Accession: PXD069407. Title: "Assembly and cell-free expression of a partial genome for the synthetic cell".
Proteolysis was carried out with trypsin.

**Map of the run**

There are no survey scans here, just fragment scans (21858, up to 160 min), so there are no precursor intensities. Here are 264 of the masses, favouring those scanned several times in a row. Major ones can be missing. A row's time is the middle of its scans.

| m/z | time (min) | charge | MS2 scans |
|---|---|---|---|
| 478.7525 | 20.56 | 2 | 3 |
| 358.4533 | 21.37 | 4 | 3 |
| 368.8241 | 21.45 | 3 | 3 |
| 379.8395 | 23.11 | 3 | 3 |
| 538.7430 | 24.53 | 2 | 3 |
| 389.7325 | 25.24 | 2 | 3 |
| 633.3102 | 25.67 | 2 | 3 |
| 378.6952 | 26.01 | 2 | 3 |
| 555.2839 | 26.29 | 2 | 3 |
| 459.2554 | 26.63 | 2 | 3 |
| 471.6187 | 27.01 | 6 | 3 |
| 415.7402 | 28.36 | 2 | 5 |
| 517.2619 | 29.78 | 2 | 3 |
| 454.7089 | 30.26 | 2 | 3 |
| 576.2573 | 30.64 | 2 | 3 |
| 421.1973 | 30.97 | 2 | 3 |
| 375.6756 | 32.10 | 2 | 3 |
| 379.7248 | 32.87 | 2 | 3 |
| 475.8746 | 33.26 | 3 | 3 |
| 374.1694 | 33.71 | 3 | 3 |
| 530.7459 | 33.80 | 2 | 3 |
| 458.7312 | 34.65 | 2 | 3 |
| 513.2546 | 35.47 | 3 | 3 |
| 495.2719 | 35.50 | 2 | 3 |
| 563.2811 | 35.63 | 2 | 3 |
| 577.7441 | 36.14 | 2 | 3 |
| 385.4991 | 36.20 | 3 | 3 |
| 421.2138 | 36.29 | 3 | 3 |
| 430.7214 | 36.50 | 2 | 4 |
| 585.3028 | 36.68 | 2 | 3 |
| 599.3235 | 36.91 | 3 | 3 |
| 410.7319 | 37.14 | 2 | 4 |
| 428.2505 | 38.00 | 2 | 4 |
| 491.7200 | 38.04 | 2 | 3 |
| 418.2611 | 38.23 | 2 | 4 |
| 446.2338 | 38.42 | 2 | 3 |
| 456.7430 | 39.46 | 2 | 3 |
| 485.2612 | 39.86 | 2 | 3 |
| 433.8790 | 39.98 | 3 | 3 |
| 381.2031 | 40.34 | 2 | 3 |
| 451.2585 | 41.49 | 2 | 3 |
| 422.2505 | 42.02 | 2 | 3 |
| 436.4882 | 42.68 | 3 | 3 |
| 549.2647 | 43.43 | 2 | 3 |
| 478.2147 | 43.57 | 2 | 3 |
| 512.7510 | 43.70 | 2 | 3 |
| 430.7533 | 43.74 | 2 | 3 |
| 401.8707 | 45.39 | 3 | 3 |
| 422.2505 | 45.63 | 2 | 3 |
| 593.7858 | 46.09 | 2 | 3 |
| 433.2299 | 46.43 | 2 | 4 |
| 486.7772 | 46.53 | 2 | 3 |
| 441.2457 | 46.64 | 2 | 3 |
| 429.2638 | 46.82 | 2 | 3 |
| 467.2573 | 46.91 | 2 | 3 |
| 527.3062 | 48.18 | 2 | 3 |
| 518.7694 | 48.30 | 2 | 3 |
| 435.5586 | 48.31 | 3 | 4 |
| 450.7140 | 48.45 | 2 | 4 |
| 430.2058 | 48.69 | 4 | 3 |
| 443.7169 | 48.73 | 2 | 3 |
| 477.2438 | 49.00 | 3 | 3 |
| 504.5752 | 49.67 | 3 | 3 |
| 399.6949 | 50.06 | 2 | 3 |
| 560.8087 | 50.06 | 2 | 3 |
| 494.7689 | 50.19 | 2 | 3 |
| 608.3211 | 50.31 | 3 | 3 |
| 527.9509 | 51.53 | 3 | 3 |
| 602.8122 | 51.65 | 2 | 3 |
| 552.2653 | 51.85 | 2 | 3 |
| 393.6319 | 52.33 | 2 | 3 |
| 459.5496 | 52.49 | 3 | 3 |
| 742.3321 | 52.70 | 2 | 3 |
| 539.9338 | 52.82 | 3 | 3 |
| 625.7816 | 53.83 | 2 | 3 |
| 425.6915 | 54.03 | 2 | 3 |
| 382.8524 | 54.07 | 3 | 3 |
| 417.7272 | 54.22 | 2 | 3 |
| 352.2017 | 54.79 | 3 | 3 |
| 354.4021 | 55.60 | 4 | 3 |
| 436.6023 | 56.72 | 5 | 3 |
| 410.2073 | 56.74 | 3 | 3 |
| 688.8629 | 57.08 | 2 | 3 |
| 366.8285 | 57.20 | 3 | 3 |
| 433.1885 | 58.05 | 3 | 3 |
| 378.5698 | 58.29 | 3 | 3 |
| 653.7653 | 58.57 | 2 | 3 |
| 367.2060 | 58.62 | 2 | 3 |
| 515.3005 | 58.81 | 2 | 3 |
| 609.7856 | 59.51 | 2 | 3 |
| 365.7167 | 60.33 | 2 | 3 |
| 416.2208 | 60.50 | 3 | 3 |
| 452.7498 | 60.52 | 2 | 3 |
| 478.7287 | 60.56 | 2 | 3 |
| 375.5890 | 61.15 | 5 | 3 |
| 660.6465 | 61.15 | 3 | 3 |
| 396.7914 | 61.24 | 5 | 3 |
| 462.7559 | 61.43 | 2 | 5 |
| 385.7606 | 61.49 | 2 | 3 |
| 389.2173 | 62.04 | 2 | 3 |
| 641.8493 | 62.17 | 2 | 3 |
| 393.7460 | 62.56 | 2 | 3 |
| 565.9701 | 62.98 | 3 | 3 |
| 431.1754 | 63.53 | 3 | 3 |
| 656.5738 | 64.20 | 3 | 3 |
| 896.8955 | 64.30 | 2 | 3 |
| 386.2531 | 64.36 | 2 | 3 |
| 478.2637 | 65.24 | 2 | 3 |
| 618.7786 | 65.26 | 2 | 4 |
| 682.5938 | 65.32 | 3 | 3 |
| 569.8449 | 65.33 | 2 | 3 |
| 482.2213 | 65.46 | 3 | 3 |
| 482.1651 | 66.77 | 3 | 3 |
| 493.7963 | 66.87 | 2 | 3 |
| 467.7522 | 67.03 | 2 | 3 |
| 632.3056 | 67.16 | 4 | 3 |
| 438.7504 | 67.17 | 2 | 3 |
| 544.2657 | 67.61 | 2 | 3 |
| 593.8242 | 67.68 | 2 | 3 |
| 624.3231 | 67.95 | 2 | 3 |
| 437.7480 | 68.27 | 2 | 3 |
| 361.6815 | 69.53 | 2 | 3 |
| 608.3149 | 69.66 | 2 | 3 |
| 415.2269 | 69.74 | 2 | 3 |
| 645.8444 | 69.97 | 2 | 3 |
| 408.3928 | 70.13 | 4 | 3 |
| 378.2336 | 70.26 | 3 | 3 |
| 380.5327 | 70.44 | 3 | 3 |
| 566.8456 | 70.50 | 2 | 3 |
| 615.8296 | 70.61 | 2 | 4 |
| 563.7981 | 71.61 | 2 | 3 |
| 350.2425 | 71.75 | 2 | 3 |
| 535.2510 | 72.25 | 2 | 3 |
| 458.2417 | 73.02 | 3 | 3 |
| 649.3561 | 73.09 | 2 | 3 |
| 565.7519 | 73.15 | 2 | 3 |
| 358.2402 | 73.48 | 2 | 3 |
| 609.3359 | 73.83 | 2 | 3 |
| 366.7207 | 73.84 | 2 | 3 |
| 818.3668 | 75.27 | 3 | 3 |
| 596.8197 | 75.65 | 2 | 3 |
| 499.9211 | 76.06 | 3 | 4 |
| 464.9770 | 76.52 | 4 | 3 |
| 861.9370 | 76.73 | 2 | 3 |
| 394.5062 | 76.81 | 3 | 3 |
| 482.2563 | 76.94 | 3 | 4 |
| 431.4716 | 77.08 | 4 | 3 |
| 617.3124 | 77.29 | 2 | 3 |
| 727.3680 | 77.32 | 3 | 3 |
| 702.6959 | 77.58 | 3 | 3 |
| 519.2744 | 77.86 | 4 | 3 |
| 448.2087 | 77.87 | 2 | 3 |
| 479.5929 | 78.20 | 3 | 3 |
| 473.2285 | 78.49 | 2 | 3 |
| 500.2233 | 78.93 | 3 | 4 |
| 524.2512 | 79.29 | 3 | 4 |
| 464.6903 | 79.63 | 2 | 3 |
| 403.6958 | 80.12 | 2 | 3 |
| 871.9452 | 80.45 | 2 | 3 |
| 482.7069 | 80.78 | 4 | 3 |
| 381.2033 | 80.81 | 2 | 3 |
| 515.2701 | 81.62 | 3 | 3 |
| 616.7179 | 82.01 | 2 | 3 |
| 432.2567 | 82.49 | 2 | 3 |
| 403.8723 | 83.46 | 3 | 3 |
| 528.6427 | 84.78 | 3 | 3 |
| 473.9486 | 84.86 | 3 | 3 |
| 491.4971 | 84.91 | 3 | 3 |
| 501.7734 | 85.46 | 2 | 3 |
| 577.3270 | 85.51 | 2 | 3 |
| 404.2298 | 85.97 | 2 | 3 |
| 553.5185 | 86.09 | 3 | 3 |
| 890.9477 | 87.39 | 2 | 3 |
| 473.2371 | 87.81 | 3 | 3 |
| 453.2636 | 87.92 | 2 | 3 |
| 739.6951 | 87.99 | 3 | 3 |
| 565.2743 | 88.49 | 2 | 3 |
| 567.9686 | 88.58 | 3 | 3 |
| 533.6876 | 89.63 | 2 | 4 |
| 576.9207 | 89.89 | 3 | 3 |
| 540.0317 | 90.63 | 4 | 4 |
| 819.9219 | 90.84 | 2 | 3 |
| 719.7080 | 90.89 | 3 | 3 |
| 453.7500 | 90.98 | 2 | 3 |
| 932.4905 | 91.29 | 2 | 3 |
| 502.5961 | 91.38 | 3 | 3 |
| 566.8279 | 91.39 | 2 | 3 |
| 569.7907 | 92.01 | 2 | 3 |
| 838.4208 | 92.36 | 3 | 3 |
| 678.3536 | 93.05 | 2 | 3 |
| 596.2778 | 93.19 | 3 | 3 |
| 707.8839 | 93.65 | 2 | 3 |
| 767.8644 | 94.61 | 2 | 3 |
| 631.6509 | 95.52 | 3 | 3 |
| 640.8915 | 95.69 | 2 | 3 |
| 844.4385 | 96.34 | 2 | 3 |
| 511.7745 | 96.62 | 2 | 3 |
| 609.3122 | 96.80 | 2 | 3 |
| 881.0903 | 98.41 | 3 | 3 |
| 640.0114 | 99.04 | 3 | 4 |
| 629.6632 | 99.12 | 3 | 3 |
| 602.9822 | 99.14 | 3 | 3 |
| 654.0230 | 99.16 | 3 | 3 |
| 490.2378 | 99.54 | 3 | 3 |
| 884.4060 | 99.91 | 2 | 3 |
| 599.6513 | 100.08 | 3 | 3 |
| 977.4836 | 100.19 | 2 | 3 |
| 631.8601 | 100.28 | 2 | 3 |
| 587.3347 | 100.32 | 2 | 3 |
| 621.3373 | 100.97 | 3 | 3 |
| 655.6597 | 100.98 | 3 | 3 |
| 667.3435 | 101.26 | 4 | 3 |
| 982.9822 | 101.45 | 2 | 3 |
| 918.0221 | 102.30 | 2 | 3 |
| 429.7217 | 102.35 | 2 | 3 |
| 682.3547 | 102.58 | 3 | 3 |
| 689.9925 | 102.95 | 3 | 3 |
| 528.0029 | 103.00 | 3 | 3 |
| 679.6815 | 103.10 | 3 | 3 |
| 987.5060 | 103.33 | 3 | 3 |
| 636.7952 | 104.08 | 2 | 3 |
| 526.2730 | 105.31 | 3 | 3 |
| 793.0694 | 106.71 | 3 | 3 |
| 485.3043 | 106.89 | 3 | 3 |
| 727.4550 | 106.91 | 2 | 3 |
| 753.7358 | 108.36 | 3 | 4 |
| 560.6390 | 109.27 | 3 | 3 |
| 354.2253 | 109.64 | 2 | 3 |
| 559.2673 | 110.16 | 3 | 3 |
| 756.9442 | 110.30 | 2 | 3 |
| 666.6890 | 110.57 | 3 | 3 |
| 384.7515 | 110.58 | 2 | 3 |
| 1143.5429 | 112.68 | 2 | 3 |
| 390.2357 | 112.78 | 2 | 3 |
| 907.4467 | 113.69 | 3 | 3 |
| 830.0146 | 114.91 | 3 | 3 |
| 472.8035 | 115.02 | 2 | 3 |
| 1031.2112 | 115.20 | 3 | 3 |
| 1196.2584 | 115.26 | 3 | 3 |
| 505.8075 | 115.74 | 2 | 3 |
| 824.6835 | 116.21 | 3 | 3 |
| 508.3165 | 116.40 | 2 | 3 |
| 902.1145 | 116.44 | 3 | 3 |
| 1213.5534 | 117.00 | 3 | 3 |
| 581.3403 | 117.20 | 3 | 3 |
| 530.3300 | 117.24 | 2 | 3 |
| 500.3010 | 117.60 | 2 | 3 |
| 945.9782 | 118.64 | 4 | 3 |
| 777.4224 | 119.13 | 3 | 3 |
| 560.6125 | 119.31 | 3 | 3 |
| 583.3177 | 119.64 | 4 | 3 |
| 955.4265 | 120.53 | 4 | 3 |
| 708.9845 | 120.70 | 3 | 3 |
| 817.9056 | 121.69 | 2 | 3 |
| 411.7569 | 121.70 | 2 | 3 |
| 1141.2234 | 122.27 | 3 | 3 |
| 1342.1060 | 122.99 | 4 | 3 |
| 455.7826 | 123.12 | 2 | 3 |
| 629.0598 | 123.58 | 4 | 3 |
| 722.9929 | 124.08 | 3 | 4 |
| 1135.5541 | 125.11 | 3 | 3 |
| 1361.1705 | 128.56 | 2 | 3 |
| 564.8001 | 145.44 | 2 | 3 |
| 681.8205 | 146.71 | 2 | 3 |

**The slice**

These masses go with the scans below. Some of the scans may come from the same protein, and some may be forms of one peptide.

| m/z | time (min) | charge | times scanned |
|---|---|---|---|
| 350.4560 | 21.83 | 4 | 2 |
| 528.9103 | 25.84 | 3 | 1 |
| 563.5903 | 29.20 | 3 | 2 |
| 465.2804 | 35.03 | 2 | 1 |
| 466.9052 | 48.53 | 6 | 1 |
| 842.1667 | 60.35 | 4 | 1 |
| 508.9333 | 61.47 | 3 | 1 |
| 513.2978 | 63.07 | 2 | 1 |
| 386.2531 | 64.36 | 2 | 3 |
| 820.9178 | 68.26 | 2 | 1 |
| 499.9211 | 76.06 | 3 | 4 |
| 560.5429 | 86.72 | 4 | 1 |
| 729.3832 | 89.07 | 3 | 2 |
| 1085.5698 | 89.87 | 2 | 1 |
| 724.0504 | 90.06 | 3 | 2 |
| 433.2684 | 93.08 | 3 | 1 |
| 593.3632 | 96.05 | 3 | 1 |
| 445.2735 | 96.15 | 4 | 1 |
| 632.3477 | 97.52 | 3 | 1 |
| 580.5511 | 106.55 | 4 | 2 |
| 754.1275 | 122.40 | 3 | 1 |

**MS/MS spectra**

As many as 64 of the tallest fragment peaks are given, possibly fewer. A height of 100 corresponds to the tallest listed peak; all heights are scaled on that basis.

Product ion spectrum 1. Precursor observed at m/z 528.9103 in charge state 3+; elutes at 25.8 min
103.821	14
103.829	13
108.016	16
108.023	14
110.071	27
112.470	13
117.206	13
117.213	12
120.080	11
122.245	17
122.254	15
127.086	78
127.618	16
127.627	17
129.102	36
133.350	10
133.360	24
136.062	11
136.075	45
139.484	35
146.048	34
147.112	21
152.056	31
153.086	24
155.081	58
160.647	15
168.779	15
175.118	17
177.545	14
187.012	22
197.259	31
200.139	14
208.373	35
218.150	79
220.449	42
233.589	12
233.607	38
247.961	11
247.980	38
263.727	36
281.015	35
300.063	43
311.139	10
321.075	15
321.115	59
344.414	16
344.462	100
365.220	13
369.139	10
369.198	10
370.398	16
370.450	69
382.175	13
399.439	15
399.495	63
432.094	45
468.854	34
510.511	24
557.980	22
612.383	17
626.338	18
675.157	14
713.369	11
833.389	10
Identified fragments:
| m/z | ion |
|---|---|
| 110.071 | immonium H |
| 127.086 | a2 |
| 136.075 | immonium Y |
| 155.081 | b2 |
| 175.118 | y1 |
| 369.198 | y3 |
| 626.338 | y6 |
| 713.369 | y7 |
| 833.389 | y8-NH3 |
Assignment: GPYESGSGHSSGLGHR
How sure: toss-up
Lower-ranked matches: none

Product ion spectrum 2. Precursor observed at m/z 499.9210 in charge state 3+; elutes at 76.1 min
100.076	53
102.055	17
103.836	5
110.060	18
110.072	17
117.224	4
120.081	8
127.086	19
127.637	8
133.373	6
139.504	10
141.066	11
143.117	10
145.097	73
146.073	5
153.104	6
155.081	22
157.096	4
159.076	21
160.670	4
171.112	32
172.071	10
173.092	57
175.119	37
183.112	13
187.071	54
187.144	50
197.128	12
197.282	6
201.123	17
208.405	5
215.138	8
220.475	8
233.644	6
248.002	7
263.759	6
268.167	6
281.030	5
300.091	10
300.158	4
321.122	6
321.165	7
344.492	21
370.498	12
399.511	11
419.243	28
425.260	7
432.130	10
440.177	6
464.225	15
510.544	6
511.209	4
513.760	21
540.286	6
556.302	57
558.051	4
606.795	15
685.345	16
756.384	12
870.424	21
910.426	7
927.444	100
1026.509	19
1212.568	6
Identified fragments:
| m/z | ion |
|---|---|
| 102.055 | immonium E |
| 110.072 | immonium H |
| 143.117 | int. LG-CO |
| 145.097 | a2 |
| 155.081 | b2-H2O |
| 157.096 | int. VG |
| 159.076 | int. GE-CO |
| 171.112 | int. LG |
| 172.071 | int. GN |
| 173.092 | b2 |
| 175.119 | y1 |
| 187.071 | int. GE |
| 187.144 | int. TL-CO |
| 197.128 | int. TL-H2O |
| 215.138 | int. TL |
| 268.167 | b3-H2O |
| 419.243 | y3 |
| 464.225 | y8²⁺ |
| 513.760 | y9²⁺ |
| 556.302 | y4 |
| 606.795 | y11²⁺ |
| 685.345 | y5 |
| 756.384 | y6 |
| 870.424 | y7 |
| 910.426 | y8-NH3 |
| 927.444 | y8 |
| 1026.509 | y9 |
| 1212.568 | y11 |
Assignment: ATLGEVGNAEHMLR
How sure: near certain
Lower-ranked matches: none

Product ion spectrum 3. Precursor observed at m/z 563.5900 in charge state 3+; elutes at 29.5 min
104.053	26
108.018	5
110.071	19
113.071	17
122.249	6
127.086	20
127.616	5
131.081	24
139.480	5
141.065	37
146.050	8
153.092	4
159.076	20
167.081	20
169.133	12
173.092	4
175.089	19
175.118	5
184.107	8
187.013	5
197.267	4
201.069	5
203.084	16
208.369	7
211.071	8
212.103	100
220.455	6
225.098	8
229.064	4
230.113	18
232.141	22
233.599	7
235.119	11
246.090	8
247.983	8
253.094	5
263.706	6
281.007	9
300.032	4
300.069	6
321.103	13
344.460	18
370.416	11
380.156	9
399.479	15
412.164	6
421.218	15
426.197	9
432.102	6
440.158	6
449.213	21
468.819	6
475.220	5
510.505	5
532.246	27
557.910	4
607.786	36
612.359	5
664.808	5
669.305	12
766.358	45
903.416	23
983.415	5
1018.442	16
Identified fragments:
| m/z | ion |
|---|---|
| 104.053 | immonium M |
| 110.071 | immonium H |
| 131.081 | a2 |
| 141.065 | b2-H2O |
| 159.076 | b2 |
| 173.092 | int. TA |
| 175.089 | int. AM-CO |
| 175.118 | y1 |
| 203.084 | int. AM |
| 212.103 | b3-H2O |
| 225.098 | int. DH-CO |
| 230.113 | b3 |
| 232.141 | y2 |
| 235.119 | int. HP |
| 246.090 | int. MN |
| 253.094 | int. DH |
| 426.197 | int. NPVD |
| 449.213 | int. PVDH |
| 475.220 | y5 |
| 532.246 | y6 |
| 557.910 | precursor-NH3³⁺ |
| 607.786 | y12²⁺ |
| 664.808 | y13²⁺ |
| 669.305 | y7 |
| 766.358 | y8 |
| 903.416 | y9 |
| 1018.442 | y10 |
Assignment: GTAMNPVDHPHGGGEGR
How sure: near certain
Lower-ranked matches: none

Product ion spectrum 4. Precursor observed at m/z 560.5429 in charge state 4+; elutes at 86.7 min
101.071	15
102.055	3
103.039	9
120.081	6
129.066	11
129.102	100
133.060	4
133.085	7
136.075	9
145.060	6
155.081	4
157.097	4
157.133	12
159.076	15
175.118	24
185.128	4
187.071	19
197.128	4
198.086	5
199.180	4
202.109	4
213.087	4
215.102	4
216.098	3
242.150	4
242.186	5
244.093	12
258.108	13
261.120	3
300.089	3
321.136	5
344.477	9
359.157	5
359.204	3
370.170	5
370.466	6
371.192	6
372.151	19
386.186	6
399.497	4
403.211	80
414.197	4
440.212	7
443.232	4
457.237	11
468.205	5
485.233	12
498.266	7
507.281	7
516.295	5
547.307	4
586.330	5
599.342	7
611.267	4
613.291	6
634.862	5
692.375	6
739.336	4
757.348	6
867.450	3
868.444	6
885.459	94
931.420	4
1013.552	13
Identified fragments:
| m/z | ion |
|---|---|
| 101.071 | a2 |
| 129.066 | b2 |
| 129.102 | int. GV-CO |
| 145.060 | int. SG |
| 155.081 | int. PG |
| 157.097 | int. GV |
| 157.133 | int. AI-CO |
| 159.076 | int. DA-CO |
| 175.118 | y1 |
| 185.128 | int. AI |
| 187.071 | int. DA |
| 202.109 | y3²⁺ |
| 215.102 | int. VD |
| 216.098 | a3 |
| 242.150 | int. QI |
| 242.186 | int. IK |
| 244.093 | b3 |
| 258.108 | int. DAA |
| 359.157 | int. SGVD |
| 370.170 | int. PGNT |
| 371.192 | int. DAAI |
| 372.151 | b4 |
| 386.186 | y3-NH3 |
| 403.211 | y3 |
| 414.197 | int. GDQI |
| 443.232 | y8²⁺ |
| 457.237 | a5 |
| 468.205 | b5-NH3 |
| 485.233 | b5 |
| 507.281 | y9²⁺ |
| 516.295 | y4 |
| 599.342 | y11²⁺ |
| 613.291 | b6 |
| 634.862 | y12²⁺ |
| 692.375 | y13²⁺ |
| 739.336 | b8-H2O |
| 757.348 | b8 |
| 867.450 | y8-H2O |
| 868.444 | y8-NH3 |
| 885.459 | y8 |
| 1013.552 | y9 |
Assignment: AGDQIQSGVDAAIKPGNTLPMR
How sure: near certain
Lower-ranked matches: none

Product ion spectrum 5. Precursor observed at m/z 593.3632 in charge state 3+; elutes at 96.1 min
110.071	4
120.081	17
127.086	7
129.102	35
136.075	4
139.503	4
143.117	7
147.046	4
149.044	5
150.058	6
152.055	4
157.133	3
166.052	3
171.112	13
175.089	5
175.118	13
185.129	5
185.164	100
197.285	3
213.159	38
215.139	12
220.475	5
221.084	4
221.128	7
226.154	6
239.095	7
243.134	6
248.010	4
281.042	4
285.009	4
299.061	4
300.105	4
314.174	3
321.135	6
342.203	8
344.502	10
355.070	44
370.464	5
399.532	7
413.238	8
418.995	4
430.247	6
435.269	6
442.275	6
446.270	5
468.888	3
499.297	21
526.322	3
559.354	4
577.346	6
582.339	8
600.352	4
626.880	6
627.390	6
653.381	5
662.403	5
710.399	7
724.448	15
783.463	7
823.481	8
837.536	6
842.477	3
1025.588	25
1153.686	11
Identified fragments:
| m/z | ion |
|---|---|
| 143.117 | int. AV-CO |
| 157.133 | int. IA-CO |
| 171.112 | int. AV |
| 175.118 | y1 |
| 185.129 | int. IA |
| 185.164 | a2 |
| 213.159 | b2 |
| 215.139 | int. IE-CO |
| 226.154 | int. PK |
| 243.134 | int. IE |
| 342.203 | b3 |
| 413.238 | int. EIAV |
| 430.247 | int. KGML |
| 442.275 | y4 |
| 499.297 | y5 |
| 526.322 | b5 |
| 577.346 | y11²⁺ |
| 626.880 | y12²⁺ |
| 627.390 | y6 |
| 662.403 | y13²⁺ |
| 724.448 | y7 |
| 783.463 | y15²⁺ |
| 837.536 | y8 |
| 1025.588 | y10 |
| 1153.686 | y11 |
Assignment: VIEIAVKGMLPKGPLGR
How sure: near certain
Lower-ranked matches: none

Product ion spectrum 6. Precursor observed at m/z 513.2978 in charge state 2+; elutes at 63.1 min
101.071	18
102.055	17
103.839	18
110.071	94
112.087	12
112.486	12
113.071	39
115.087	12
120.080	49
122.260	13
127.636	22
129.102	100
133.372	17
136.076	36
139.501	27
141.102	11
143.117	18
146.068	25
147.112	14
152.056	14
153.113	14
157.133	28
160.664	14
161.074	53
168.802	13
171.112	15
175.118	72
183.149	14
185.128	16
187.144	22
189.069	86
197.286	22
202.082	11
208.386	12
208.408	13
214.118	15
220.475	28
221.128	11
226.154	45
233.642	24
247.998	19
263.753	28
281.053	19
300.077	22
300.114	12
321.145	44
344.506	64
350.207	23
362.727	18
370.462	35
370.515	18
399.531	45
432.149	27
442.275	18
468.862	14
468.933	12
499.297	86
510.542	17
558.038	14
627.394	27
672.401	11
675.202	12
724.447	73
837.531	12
Relative to scan 5, the neutral mass is about 752.49 Da lighter. Shared peaks include that scan's y1, y4, y5, y6, y7 and y8.
Identified fragments:
| m/z | ion |
|---|---|
| 112.087 | immonium R-NH3 |
| 161.074 | a2 |
| 175.118 | y1 |
| 189.069 | b2 |
| 362.727 | y7²⁺ |
| 442.275 | y4 |
| 499.297 | y5 |
| 627.394 | y6 |
| 724.447 | y7 |
| 837.531 | y8 |
Assignment: GMLPKGPLGR
How sure: near certain
Lower-ranked matches: none

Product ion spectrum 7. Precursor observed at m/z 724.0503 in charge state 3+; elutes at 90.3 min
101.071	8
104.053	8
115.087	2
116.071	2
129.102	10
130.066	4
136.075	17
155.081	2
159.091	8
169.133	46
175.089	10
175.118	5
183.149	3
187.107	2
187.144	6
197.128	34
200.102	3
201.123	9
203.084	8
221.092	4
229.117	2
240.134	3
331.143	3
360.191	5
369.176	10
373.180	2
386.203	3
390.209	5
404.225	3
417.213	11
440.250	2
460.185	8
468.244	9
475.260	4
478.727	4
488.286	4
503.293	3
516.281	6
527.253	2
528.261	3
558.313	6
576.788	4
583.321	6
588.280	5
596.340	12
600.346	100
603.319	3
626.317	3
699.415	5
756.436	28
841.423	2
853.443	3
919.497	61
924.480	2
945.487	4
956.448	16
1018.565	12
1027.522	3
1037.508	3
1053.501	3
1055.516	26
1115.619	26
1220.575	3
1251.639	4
Identified fragments:
| m/z | ion |
|---|---|
| 101.071 | immonium Q |
| 104.053 | immonium M |
| 136.075 | immonium Y |
| 155.081 | int. PG |
| 169.133 | int. VP-CO |
| 175.089 | a2 |
| 175.118 | y1 |
| 197.128 | int. VP |
| 200.102 | int. AQ |
| 203.084 | b2 |
| 221.092 | int. YG |
| 331.143 | b3 |
| 360.191 | int. PVY |
| 369.176 | int. PGVD |
| 373.180 | y3-NH3 |
| 386.203 | int. QEK |
| 390.209 | y3 |
| 417.213 | int. PVYG |
| 460.185 | b4 |
| 468.244 | int. PGVDV |
| 478.727 | b9²⁺ |
| 503.293 | y4 |
| 516.281 | int. PVYGV |
| 528.261 | b10²⁺ |
| 558.313 | y10²⁺ |
| 576.788 | b11²⁺ |
| 583.321 | y5-NH3 |
| 588.280 | b5 |
| 600.346 | y5 |
| 626.317 | b12²⁺ |
| 699.415 | y6 |
| 756.436 | y7 |
| 841.423 | b8 |
| 919.497 | y8 |
| 956.448 | b9 |
| 1018.565 | y9 |
| 1027.522 | a10 |
| 1037.508 | b10-H2O |
| 1055.516 | b10 |
| 1115.619 | y10 |
| 1251.639 | b12 |
Assignment: MAQEKPGVDVPVYGVPINTR
How sure: likely
Lower-ranked matches: none

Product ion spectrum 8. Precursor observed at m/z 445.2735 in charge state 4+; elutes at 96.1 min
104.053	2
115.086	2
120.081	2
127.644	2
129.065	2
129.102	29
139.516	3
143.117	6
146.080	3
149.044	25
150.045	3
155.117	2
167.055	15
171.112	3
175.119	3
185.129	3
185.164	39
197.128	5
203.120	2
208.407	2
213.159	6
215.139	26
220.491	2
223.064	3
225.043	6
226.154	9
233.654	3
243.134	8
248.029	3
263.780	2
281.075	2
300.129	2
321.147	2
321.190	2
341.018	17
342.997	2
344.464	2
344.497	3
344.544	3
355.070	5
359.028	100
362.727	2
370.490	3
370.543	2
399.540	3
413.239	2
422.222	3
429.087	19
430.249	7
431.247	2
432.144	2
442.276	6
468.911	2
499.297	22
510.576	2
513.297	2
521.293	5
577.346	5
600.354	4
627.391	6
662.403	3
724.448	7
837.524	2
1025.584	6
The same neutral mass as scan 5, at another charge and at about the same time. The peaks in common include that scan's y4, y5, y6, y7, y8, y10, y11²⁺ and y13²⁺.
Identified fragments:
| m/z | ion |
|---|---|
| 104.053 | immonium M |
| 175.119 | y1 |
| 185.164 | a2 |
| 213.159 | b2 |
| 362.727 | y7²⁺ |
| 413.239 | int. EIAV |
| 430.249 | int. KGML |
| 442.276 | y4 |
| 499.297 | y5 |
| 513.297 | y10²⁺ |
| 577.346 | y11²⁺ |
| 627.391 | y6 |
| 662.403 | y13²⁺ |
| 724.448 | y7 |
| 837.524 | y8 |
| 1025.584 | y10 |
Assignment: VIEIAVKGMLPKGPLGR
How sure: near certain
Lower-ranked matches: none

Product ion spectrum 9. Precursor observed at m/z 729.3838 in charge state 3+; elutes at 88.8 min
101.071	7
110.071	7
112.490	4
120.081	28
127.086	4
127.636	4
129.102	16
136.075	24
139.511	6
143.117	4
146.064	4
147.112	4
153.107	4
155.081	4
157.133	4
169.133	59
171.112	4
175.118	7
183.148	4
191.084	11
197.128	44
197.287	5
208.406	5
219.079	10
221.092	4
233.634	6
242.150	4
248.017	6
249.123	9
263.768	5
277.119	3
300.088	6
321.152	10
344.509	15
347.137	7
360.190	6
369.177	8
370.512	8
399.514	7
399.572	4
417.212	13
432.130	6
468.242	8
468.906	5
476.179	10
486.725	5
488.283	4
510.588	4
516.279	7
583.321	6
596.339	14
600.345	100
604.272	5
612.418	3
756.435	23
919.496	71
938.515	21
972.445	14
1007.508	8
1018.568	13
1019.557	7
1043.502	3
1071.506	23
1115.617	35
Identified fragments:
| m/z | ion |
|---|---|
| 101.071 | immonium Q |
| 136.075 | immonium Y |
| 155.081 | b2-CH4SO |
| 169.133 | int. VP-CO |
| 175.118 | y1 |
| 191.084 | a2 |
| 197.128 | int. VP |
| 219.079 | b2 |
| 221.092 | int. YG |
| 347.137 | b3 |
| 360.190 | int. PVY |
| 369.177 | int. PGVD |
| 417.212 | int. PVYG |
| 468.242 | int. PGVDV |
| 476.179 | b4 |
| 486.725 | b9²⁺ |
| 516.279 | int. PVYGV |
| 583.321 | y5-NH3 |
| 600.345 | y5 |
| 604.272 | b5 |
| 756.435 | y7 |
| 919.496 | y8 |
| 972.445 | b9 |
| 1007.508 | b10-CH4SO |
| 1018.568 | y9 |
| 1071.506 | b10 |
| 1115.617 | y10 |
Assignment: M[+15.9949]AQEKPGVDVPVYGVPINTR
How sure: likely
Lower-ranked matches: none

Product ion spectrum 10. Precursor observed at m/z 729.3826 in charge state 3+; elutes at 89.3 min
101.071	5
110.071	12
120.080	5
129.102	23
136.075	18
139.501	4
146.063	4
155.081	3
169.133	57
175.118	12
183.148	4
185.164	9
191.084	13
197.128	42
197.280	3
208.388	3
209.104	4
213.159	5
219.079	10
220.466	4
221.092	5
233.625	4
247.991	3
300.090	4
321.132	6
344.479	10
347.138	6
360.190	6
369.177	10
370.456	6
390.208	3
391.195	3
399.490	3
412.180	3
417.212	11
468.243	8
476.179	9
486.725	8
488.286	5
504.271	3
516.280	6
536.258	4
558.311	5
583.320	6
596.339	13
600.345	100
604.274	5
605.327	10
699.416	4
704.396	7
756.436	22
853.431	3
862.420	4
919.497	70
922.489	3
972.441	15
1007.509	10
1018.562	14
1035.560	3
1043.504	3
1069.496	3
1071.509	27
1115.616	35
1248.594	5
Identified fragments:
| m/z | ion |
|---|---|
| 101.071 | immonium Q |
| 136.075 | immonium Y |
| 155.081 | b2-CH4SO |
| 169.133 | int. VP-CO |
| 175.118 | y1 |
| 191.084 | a2 |
| 197.128 | int. VP |
| 219.079 | b2 |
| 221.092 | int. YG |
| 347.138 | b3 |
| 360.190 | int. PVY |
| 369.177 | int. PGVD |
| 390.208 | y3 |
| 412.180 | b4-CH4SO |
| 417.212 | int. PVYG |
| 468.243 | int. PGVDV |
| 476.179 | b4 |
| 486.725 | b9²⁺ |
| 516.280 | int. PVYGV |
| 536.258 | b10²⁺ |
| 558.311 | y10²⁺ |
| 583.320 | y5-NH3 |
| 600.345 | y5 |
| 604.274 | b5 |
| 699.416 | y6 |
| 756.436 | y7 |
| 919.497 | y8 |
| 972.441 | b9 |
| 1007.509 | b10-CH4SO |
| 1018.562 | y9 |
| 1071.509 | b10 |
| 1115.616 | y10 |
Assignment: M[+15.9949]AQEKPGVDVPVYGVPINTR
How sure: likely
Lower-ranked matches: none

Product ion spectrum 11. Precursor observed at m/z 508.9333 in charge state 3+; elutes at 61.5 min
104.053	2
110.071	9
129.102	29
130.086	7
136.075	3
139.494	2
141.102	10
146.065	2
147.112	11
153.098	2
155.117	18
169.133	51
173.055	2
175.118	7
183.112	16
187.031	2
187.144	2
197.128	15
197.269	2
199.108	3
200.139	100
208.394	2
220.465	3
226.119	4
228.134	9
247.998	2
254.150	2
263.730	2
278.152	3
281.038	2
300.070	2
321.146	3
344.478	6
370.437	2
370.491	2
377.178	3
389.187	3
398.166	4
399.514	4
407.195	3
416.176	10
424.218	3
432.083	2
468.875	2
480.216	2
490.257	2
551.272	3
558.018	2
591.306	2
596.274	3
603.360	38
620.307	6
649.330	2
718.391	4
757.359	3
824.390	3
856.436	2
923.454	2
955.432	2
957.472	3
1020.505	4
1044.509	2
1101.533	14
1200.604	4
Identified fragments:
| m/z | ion |
|---|---|
| 104.053 | immonium M |
| 110.071 | immonium H |
| 129.102 | y1-H2O |
| 130.086 | y1-NH3 |
| 147.112 | y1 |
| 200.139 | a2 |
| 228.134 | b2 |
| 254.150 | int. PVG |
| 278.152 | y2 |
| 389.187 | y3-H2O |
| 407.195 | y3 |
| 480.216 | int. HNVE |
| 551.272 | y10²⁺ |
| 620.307 | y5 |
| 649.330 | y12²⁺ |
| 757.359 | y6 |
| 856.436 | y7 |
| 957.472 | y8 |
| 1044.509 | y9 |
| 1101.533 | y10 |
| 1200.604 | y11 |
Assignment: NIPVGSTVHNVEMK
How sure: near certain
Lower-ranked matches: none

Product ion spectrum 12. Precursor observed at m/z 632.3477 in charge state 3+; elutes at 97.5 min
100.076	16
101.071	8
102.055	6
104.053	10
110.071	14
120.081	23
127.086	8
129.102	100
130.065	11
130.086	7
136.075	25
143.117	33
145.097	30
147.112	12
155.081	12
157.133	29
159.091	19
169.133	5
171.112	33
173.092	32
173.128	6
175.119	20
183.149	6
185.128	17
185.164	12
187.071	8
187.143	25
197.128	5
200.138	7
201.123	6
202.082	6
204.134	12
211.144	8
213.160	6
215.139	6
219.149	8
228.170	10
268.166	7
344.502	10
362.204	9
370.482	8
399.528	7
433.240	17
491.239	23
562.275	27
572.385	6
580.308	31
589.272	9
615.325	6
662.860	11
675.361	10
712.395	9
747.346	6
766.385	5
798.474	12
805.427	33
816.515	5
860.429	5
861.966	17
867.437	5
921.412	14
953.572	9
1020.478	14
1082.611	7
Relative to scan 2, the neutral mass is about 397.28 Da heavier. The peaks in common include scan 2's b2. Moved by the same mass, divided by the ion's charge: that scan's y1 to 572.385 (y5 here), y3 to 816.515 (y7 here), y4 to 953.572 (y8 here), y5 to 1082.611 (y9 here), y8²⁺ to 662.860 (y12²⁺ here).
Identified fragments:
| m/z | ion |
|---|---|
| 102.055 | immonium E |
| 104.053 | immonium M |
| 110.071 | immonium H |
| 129.102 | y1-H2O |
| 130.086 | y1-NH3 |
| 145.097 | a2 |
| 147.112 | y1 |
| 155.081 | b2-H2O |
| 173.092 | b2 |
| 204.134 | y2 |
| 268.166 | b3-H2O |
| 572.385 | y5 |
| 662.860 | y12²⁺ |
| 712.395 | y13²⁺ |
| 805.427 | y15²⁺ |
| 816.515 | y7 |
| 861.966 | y16²⁺ |
| 953.572 | y8 |
| 1082.611 | y9 |
Assignment: ATLGEVGNAEHMLRVLGK
How sure: very likely
Lower-ranked matches: none

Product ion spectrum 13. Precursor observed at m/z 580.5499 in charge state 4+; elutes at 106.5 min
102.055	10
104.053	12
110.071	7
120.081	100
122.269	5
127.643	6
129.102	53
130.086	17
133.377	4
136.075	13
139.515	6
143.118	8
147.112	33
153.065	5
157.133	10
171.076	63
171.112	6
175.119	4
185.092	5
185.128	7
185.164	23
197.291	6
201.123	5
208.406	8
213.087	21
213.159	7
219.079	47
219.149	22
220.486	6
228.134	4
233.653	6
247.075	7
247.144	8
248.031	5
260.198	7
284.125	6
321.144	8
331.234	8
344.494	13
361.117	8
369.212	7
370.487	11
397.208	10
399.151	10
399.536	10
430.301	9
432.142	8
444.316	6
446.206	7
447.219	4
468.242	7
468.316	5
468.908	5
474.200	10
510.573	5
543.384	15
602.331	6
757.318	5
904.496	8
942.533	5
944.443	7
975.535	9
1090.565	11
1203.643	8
Identified fragments:
| m/z | ion |
|---|---|
| 102.055 | immonium E |
| 104.053 | immonium M |
| 110.071 | immonium H |
| 120.081 | immonium F |
| 129.102 | y1-H2O |
| 130.086 | y1-NH3 |
| 147.112 | y1 |
| 219.079 | a2 |
| 228.134 | int. GGL |
| 247.075 | b2 |
| 260.198 | y2 |
| 284.125 | int. PDA |
| 331.234 | y3 |
| 361.117 | b4 |
| 397.208 | int. LPDA |
| 444.316 | y4 |
| 446.206 | a5 |
| 474.200 | b5 |
| 602.331 | y11²⁺ |
| 757.318 | b8 |
| 904.496 | y8 |
| 975.535 | y9 |
| 1090.565 | y10 |
| 1203.643 | y11 |
Assignment: DMGGLPDALFVIDAGHEHIAIK
How sure: likely
Lower-ranked matches: none

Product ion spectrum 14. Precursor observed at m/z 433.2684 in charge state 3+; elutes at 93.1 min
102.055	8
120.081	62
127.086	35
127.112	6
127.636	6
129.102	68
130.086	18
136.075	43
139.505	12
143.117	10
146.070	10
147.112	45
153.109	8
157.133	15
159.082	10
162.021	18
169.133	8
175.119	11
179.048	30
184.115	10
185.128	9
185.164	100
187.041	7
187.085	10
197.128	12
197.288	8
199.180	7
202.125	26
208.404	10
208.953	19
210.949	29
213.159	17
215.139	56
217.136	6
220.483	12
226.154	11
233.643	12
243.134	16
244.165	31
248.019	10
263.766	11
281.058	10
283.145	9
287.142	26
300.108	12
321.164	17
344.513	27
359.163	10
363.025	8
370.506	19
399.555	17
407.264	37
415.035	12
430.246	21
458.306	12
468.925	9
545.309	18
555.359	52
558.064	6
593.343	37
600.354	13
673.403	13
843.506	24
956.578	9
Against scan 8, the neutral mass is about 480.28 Da lighter. Recurring here: scan 8's b2. Shifted by that mass: scan 8's y6 to 147.112 (y1 here), y7 to 244.165 (y2 here), y10 to 545.309 (y5 here).
Identified fragments:
| m/z | ion |
|---|---|
| 102.055 | immonium E |
| 129.102 | y1-H2O |
| 130.086 | y1-NH3 |
| 147.112 | y1 |
| 185.164 | a2 |
| 213.159 | b2 |
| 226.154 | y2-H2O |
| 244.165 | y2 |
| 430.246 | int. KGML |
| 545.309 | y5 |
| 673.403 | y6 |
| 843.506 | y8 |
Assignment: VIEIAVKGMLPK
How sure: near certain
Lower-ranked matches: none

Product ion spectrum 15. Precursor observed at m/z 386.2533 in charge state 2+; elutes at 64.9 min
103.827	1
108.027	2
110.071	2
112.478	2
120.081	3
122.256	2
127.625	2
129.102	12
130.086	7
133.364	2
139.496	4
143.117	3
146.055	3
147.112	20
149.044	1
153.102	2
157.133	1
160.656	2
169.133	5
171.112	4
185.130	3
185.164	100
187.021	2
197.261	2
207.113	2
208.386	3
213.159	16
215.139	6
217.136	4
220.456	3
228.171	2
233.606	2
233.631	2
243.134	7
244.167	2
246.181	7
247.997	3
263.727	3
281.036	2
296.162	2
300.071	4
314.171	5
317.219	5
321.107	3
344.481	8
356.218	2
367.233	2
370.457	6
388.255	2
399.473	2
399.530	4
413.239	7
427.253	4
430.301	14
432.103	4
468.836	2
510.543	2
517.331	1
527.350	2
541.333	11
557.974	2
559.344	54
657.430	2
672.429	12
Against scan 14, this peptide measures about 526.29 Da lighter. Shared peaks include scan 14's b2 and y1. Shifted by that mass: scan 14's y8 to 317.219 (y3 here).
Identified fragments:
| m/z | ion |
|---|---|
| 129.102 | y1-H2O |
| 130.086 | y1-NH3 |
| 143.117 | int. AV-CO |
| 147.112 | y1 |
| 157.133 | int. IA-CO |
| 171.112 | int. AV |
| 185.130 | int. IA |
| 185.164 | a2 |
| 213.159 | b2 |
| 215.139 | int. IE-CO |
| 228.171 | y2-H2O |
| 243.134 | int. IE |
| 246.181 | y2 |
| 296.162 | int. EIA-H2O |
| 314.171 | int. EIA |
| 317.219 | y3 |
| 356.218 | int. IEI |
| 413.239 | int. EIAV |
| 427.253 | int. IEIA |
| 430.301 | y4 |
| 541.333 | y5-H2O |
| 559.344 | y5 |
| 672.429 | y6 |
Assignment: VIEIAVK
How sure: near certain
Lower-ranked matches: none

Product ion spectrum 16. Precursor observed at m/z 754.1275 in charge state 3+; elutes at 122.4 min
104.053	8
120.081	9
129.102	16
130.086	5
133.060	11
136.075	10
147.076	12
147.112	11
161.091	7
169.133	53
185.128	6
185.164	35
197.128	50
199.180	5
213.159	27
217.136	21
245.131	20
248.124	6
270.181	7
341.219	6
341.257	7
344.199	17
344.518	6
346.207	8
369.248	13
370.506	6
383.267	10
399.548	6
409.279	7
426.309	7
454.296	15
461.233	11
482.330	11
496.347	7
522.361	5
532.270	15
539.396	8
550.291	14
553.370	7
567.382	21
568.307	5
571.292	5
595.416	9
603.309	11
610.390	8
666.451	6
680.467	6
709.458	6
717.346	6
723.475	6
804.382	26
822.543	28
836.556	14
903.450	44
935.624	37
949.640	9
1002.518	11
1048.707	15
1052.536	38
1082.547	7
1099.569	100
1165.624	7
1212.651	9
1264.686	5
Identified fragments:
| m/z | ion |
|---|---|
| 129.102 | y1-H2O |
| 130.086 | y1-NH3 |
| 147.112 | y1 |
| 169.133 | int. PV-CO |
| 185.164 | a2 |
| 197.128 | int. PV |
| 213.159 | b2 |
| 270.181 | b3 |
| 341.219 | int. ILGG |
| 346.207 | y3 |
| 369.248 | b4 |
| 409.279 | int. LPVV |
| 461.233 | y4 |
| 482.330 | b5 |
| 532.270 | y5 |
| 550.291 | y11²⁺ |
| 568.307 | int. PVVSNA |
| 595.416 | b6 |
| 603.309 | y6 |
| 709.458 | b8 |
| 717.346 | y7 |
| 804.382 | y8 |
| 822.543 | b9 |
| 903.450 | y9 |
| 935.624 | b10 |
| 1002.518 | y10 |
| 1048.707 | b11 |
| 1082.547 | y11-NH3 |
| 1099.569 | y11 |
| 1212.651 | y12 |
Assignment: VLGVILGGLLLLPVVSNAADAQK
How sure: near certain
Lower-ranked matches: none

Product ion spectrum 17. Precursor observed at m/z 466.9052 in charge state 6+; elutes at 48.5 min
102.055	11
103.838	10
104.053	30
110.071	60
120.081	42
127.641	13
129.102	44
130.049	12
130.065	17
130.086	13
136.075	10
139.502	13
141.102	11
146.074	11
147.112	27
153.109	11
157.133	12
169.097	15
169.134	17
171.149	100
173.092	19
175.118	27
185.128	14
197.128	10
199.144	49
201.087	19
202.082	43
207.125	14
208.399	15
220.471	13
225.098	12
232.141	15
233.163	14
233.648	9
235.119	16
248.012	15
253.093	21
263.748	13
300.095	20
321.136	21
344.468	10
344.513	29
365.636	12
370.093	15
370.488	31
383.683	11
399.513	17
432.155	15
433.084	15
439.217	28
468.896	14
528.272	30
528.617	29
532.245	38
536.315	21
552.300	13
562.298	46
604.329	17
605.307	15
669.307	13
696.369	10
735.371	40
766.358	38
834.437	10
Compared with scan 3, the neutral mass is about 1107.64 Da heavier. The peaks in common include that scan's y1, y2, y6, y7 and y8.
Identified fragments:
| m/z | ion |
|---|---|
| 102.055 | immonium E |
| 104.053 | immonium M |
| 110.071 | immonium H |
| 175.118 | y1 |
| 232.141 | y2 |
| 383.683 | y8²⁺ |
| 532.245 | y6 |
| 669.307 | y7 |
| 766.358 | y8 |
Assignment: WRGVRPTVRGTAMNPVDHPHGGGEGR
How sure: toss-up
Lower-ranked matches: none

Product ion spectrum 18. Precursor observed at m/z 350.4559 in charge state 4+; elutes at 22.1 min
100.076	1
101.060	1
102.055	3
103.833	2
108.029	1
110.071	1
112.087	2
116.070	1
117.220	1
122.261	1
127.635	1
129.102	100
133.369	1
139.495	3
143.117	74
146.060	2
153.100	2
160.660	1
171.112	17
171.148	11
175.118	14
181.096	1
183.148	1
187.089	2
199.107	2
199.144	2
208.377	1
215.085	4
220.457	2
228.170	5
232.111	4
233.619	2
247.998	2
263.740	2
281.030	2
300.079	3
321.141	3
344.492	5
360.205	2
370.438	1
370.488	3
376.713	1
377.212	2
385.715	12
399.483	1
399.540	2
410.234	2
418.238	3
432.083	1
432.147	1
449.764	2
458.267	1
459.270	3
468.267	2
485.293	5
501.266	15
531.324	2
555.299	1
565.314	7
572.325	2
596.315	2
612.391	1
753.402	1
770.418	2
Identified fragments:
| m/z | ion |
|---|---|
| 112.087 | immonium R-NH3 |
| 143.117 | a2 |
| 153.100 | b2-H2O |
| 171.112 | b2 |
| 171.148 | int. VV-CO |
| 175.118 | y1 |
| 181.096 | int. PT-H2O |
| 199.107 | int. PT |
| 199.144 | int. VV |
| 228.170 | int. VK |
| 232.111 | int. KC |
| 360.205 | int. KCK |
| 376.713 | y7-H2O²⁺ |
| 377.212 | y10³⁺ |
| 385.715 | y7²⁺ |
| 410.234 | y11³⁺ |
| 449.764 | y8²⁺ |
| 459.270 | int. VKCK |
| 468.267 | y4-NH3 |
| 485.293 | y4 |
| 501.266 | y9²⁺ |
| 555.299 | y5-NH3 |
| 565.314 | y10²⁺ |
| 572.325 | y5 |
| 596.315 | int. PTSPGR |
| 753.402 | y7-NH3 |
| 770.418 | y7 |
Assignment: AVVKCKPTSPGRR
How sure: near certain
Lower-ranked matches: none

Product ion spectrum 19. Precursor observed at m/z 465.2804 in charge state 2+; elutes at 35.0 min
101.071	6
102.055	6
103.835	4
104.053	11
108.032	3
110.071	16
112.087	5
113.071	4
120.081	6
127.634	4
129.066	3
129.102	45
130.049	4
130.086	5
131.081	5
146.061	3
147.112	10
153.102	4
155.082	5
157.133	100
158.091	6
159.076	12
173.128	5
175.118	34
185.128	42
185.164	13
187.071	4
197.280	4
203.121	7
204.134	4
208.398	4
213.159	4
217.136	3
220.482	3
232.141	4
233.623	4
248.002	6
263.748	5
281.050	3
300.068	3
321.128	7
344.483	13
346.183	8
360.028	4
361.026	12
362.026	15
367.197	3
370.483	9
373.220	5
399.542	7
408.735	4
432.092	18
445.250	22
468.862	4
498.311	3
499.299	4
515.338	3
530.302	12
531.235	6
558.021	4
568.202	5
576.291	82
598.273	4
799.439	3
Identified fragments:
| m/z | ion |
|---|---|
| 102.055 | immonium E |
| 112.087 | immonium R-NH3 |
| 157.133 | a2 |
| 158.091 | y1-NH3 |
| 175.118 | y1 |
| 185.128 | b2 |
| 373.220 | y6²⁺ |
| 408.735 | y7²⁺ |
| 498.311 | y4-NH3 |
| 515.338 | y4 |
| 799.439 | y7-NH3 |
Assignment: LATELARR
How sure: near certain
Lower-ranked matches: none

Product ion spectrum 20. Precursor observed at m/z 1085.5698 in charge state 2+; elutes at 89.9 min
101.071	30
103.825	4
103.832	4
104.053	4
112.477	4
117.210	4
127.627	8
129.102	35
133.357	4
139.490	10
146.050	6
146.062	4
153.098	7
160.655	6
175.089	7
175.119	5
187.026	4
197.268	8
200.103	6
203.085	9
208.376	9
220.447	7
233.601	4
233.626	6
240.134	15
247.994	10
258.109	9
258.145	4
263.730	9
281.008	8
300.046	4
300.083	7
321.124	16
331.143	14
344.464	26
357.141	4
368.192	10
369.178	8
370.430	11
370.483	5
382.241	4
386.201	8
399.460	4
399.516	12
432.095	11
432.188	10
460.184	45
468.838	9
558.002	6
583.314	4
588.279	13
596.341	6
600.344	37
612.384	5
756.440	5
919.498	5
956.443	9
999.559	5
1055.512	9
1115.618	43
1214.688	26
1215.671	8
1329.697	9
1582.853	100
Identified fragments:
| m/z | ion |
|---|---|
| 101.071 | immonium Q |
| 104.053 | immonium M |
| 175.089 | a2 |
| 175.119 | y1 |
| 200.103 | int. AQ |
| 203.085 | b2 |
| 240.134 | int. EK-H2O |
| 258.109 | int. QE |
| 258.145 | int. EK |
| 331.143 | b3 |
| 368.192 | int. QEK-H2O |
| 369.178 | int. PGVD |
| 382.241 | int. KPGV |
| 386.201 | int. QEK |
| 432.188 | a4 |
| 460.184 | b4 |
| 583.314 | y5-NH3 |
| 588.279 | b5 |
| 600.344 | y5 |
| 756.440 | y7 |
| 919.498 | y8 |
| 956.443 | b9 |
| 1055.512 | b10 |
| 1115.618 | y10 |
| 1214.688 | y11 |
| 1329.697 | y12 |
| 1582.853 | y15 |
Assignment: MAQEKPGVDVPVYGVPINTR
How sure: likely
Lower-ranked matches: none

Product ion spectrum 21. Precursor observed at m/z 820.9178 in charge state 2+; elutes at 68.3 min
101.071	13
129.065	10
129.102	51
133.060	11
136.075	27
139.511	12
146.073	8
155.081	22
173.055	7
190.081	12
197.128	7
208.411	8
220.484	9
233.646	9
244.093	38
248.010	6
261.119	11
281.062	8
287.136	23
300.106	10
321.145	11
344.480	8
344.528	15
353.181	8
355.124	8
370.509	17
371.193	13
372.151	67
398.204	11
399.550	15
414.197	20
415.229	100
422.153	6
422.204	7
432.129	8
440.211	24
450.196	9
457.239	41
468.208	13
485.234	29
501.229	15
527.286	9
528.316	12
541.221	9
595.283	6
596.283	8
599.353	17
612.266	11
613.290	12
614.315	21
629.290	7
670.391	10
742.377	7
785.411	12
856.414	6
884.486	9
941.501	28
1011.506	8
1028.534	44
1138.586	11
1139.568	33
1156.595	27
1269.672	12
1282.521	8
Compared with scan 4, this peptide measures about 598.32 Da lighter. Shared peaks include that scan's b2, b3, b4, b5 and b6. Shifted by that mass: that scan's y8 to 287.136 (y3 here), y9 to 415.229 (y4 here).
Identified fragments:
| m/z | ion |
|---|---|
| 101.071 | a2 |
| 129.065 | b2 |
| 133.060 | y1 |
| 155.081 | int. PG |
| 173.055 | y2-NH3 |
| 190.081 | y2 |
| 244.093 | b3 |
| 287.136 | y3 |
| 355.124 | b4-NH3 |
| 371.193 | int. DAAI |
| 372.151 | b4 |
| 398.204 | y4-NH3 |
| 414.197 | int. GDQI |
| 415.229 | y4 |
| 457.239 | a5 |
| 468.208 | b5-NH3 |
| 485.234 | b5 |
| 528.316 | y5 |
| 595.283 | b6-H2O |
| 599.353 | y6 |
| 613.290 | b6 |
| 670.391 | y7 |
| 785.411 | y8 |
| 856.414 | b9 |
| 884.486 | y9 |
| 941.501 | y10 |
| 1011.506 | y11-NH3 |
| 1028.534 | y11 |
| 1138.586 | y12-H2O |
| 1139.568 | y12-NH3 |
| 1156.595 | y12 |
| 1269.672 | y13 |
Assignment: AGDQIQSGVDAAIKPGN
How sure: near certain
Lower-ranked matches: none

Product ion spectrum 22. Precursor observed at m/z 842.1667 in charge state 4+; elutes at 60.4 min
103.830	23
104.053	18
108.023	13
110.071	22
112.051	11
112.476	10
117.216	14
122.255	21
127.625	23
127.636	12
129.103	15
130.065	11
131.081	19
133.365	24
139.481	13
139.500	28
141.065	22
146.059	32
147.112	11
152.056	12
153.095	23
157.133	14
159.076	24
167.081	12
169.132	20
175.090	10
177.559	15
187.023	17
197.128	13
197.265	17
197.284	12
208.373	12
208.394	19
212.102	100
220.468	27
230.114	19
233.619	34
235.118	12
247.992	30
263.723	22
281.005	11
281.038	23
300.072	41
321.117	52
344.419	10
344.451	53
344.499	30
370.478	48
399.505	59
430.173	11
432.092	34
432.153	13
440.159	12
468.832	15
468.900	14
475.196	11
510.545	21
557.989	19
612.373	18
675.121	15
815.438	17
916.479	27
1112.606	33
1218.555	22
Identified fragments:
| m/z | ion |
|---|---|
| 104.053 | immonium M |
| 110.071 | immonium H |
| 129.103 | y1-H2O |
| 131.081 | a2 |
| 141.065 | b2-H2O |
| 147.112 | y1 |
| 159.076 | b2 |
| 212.102 | b3-H2O |
| 230.114 | b3 |
| 475.196 | b5 |
| 815.438 | y7 |
| 916.479 | y8 |
| 1112.606 | y10 |
Assignment: GTAMNPVDHPHGGGEGRNFGKHPVTPWGVQTK
How sure: toss-up
Lower-ranked matches: none

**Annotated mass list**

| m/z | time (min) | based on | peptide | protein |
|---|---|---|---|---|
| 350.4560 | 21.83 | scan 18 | AVVKCKPTSPGRR | rplB |
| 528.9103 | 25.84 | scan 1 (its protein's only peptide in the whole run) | GPYESGSGHSSGLGHR (uncertain) | HRNR of Homo sapiens, a contaminant, if the peptide is right (rests on one peptide) |
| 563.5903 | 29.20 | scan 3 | GTAMNPVDHPHGGGEGR | rplB |
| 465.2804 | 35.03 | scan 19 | LATELARR | rplM |
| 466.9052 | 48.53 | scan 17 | WRGVRPTVRGTAMNPVDHPHGGGEGR (uncertain) | rplB, if the peptide is right |
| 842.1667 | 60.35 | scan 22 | GTAMNPVDHPHGGGEGRNFGKHPVTPWGVQTK (uncertain) | rplB, if the peptide is right |
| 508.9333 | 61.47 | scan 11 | NIPVGSTVHNVEMK | rplB |
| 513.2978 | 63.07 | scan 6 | GMLPKGPLGR | rplM |
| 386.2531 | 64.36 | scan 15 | VIEIAVK | rplM |
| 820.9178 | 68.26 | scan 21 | AGDQIQSGVDAAIKPGN | rplB |
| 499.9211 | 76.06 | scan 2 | ATLGEVGNAEHMLR | rplB |
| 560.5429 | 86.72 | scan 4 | AGDQIQSGVDAAIKPGNTLPMR | rplB |
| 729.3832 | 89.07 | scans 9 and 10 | M[+15.9949]AQEKPGVDVPVYGVPINTR (uncertain) | - |
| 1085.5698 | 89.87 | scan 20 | MAQEKPGVDVPVYGVPINTR (uncertain) | - |
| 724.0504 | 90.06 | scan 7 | MAQEKPGVDVPVYGVPINTR (uncertain) | - |
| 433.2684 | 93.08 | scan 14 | VIEIAVKGMLPK | rplM |
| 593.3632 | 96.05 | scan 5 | VIEIAVKGMLPKGPLGR | rplM |
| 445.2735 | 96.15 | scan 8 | VIEIAVKGMLPKGPLGR | rplM |
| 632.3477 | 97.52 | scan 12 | ATLGEVGNAEHMLRVLGK | rplB |
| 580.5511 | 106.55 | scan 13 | DMGGLPDALFVIDAGHEHIAIK (uncertain) | - |
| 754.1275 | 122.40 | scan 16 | VLGVILGGLLLLPVVSNAADAQK | hdeA |

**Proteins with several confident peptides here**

- Scans 2, 3, 4, 11, 12, 18 and 21: 7 peptides of Large ribosomal subunit protein uL2 (rplB, P60424, Escherichia coli). These scans cover residues 2-14, 112-147, 190-207 and 222-238 of its 273 residues. Scans 17 and 22 may belong here too.
- Scans 5, 6, 8, 14, 15 and 19: 5 peptides of Large ribosomal subunit protein uL13 (rplM, P0AA12, Escherichia coli). These scans cover residues 28-35 and 100-116 of its 142 residues.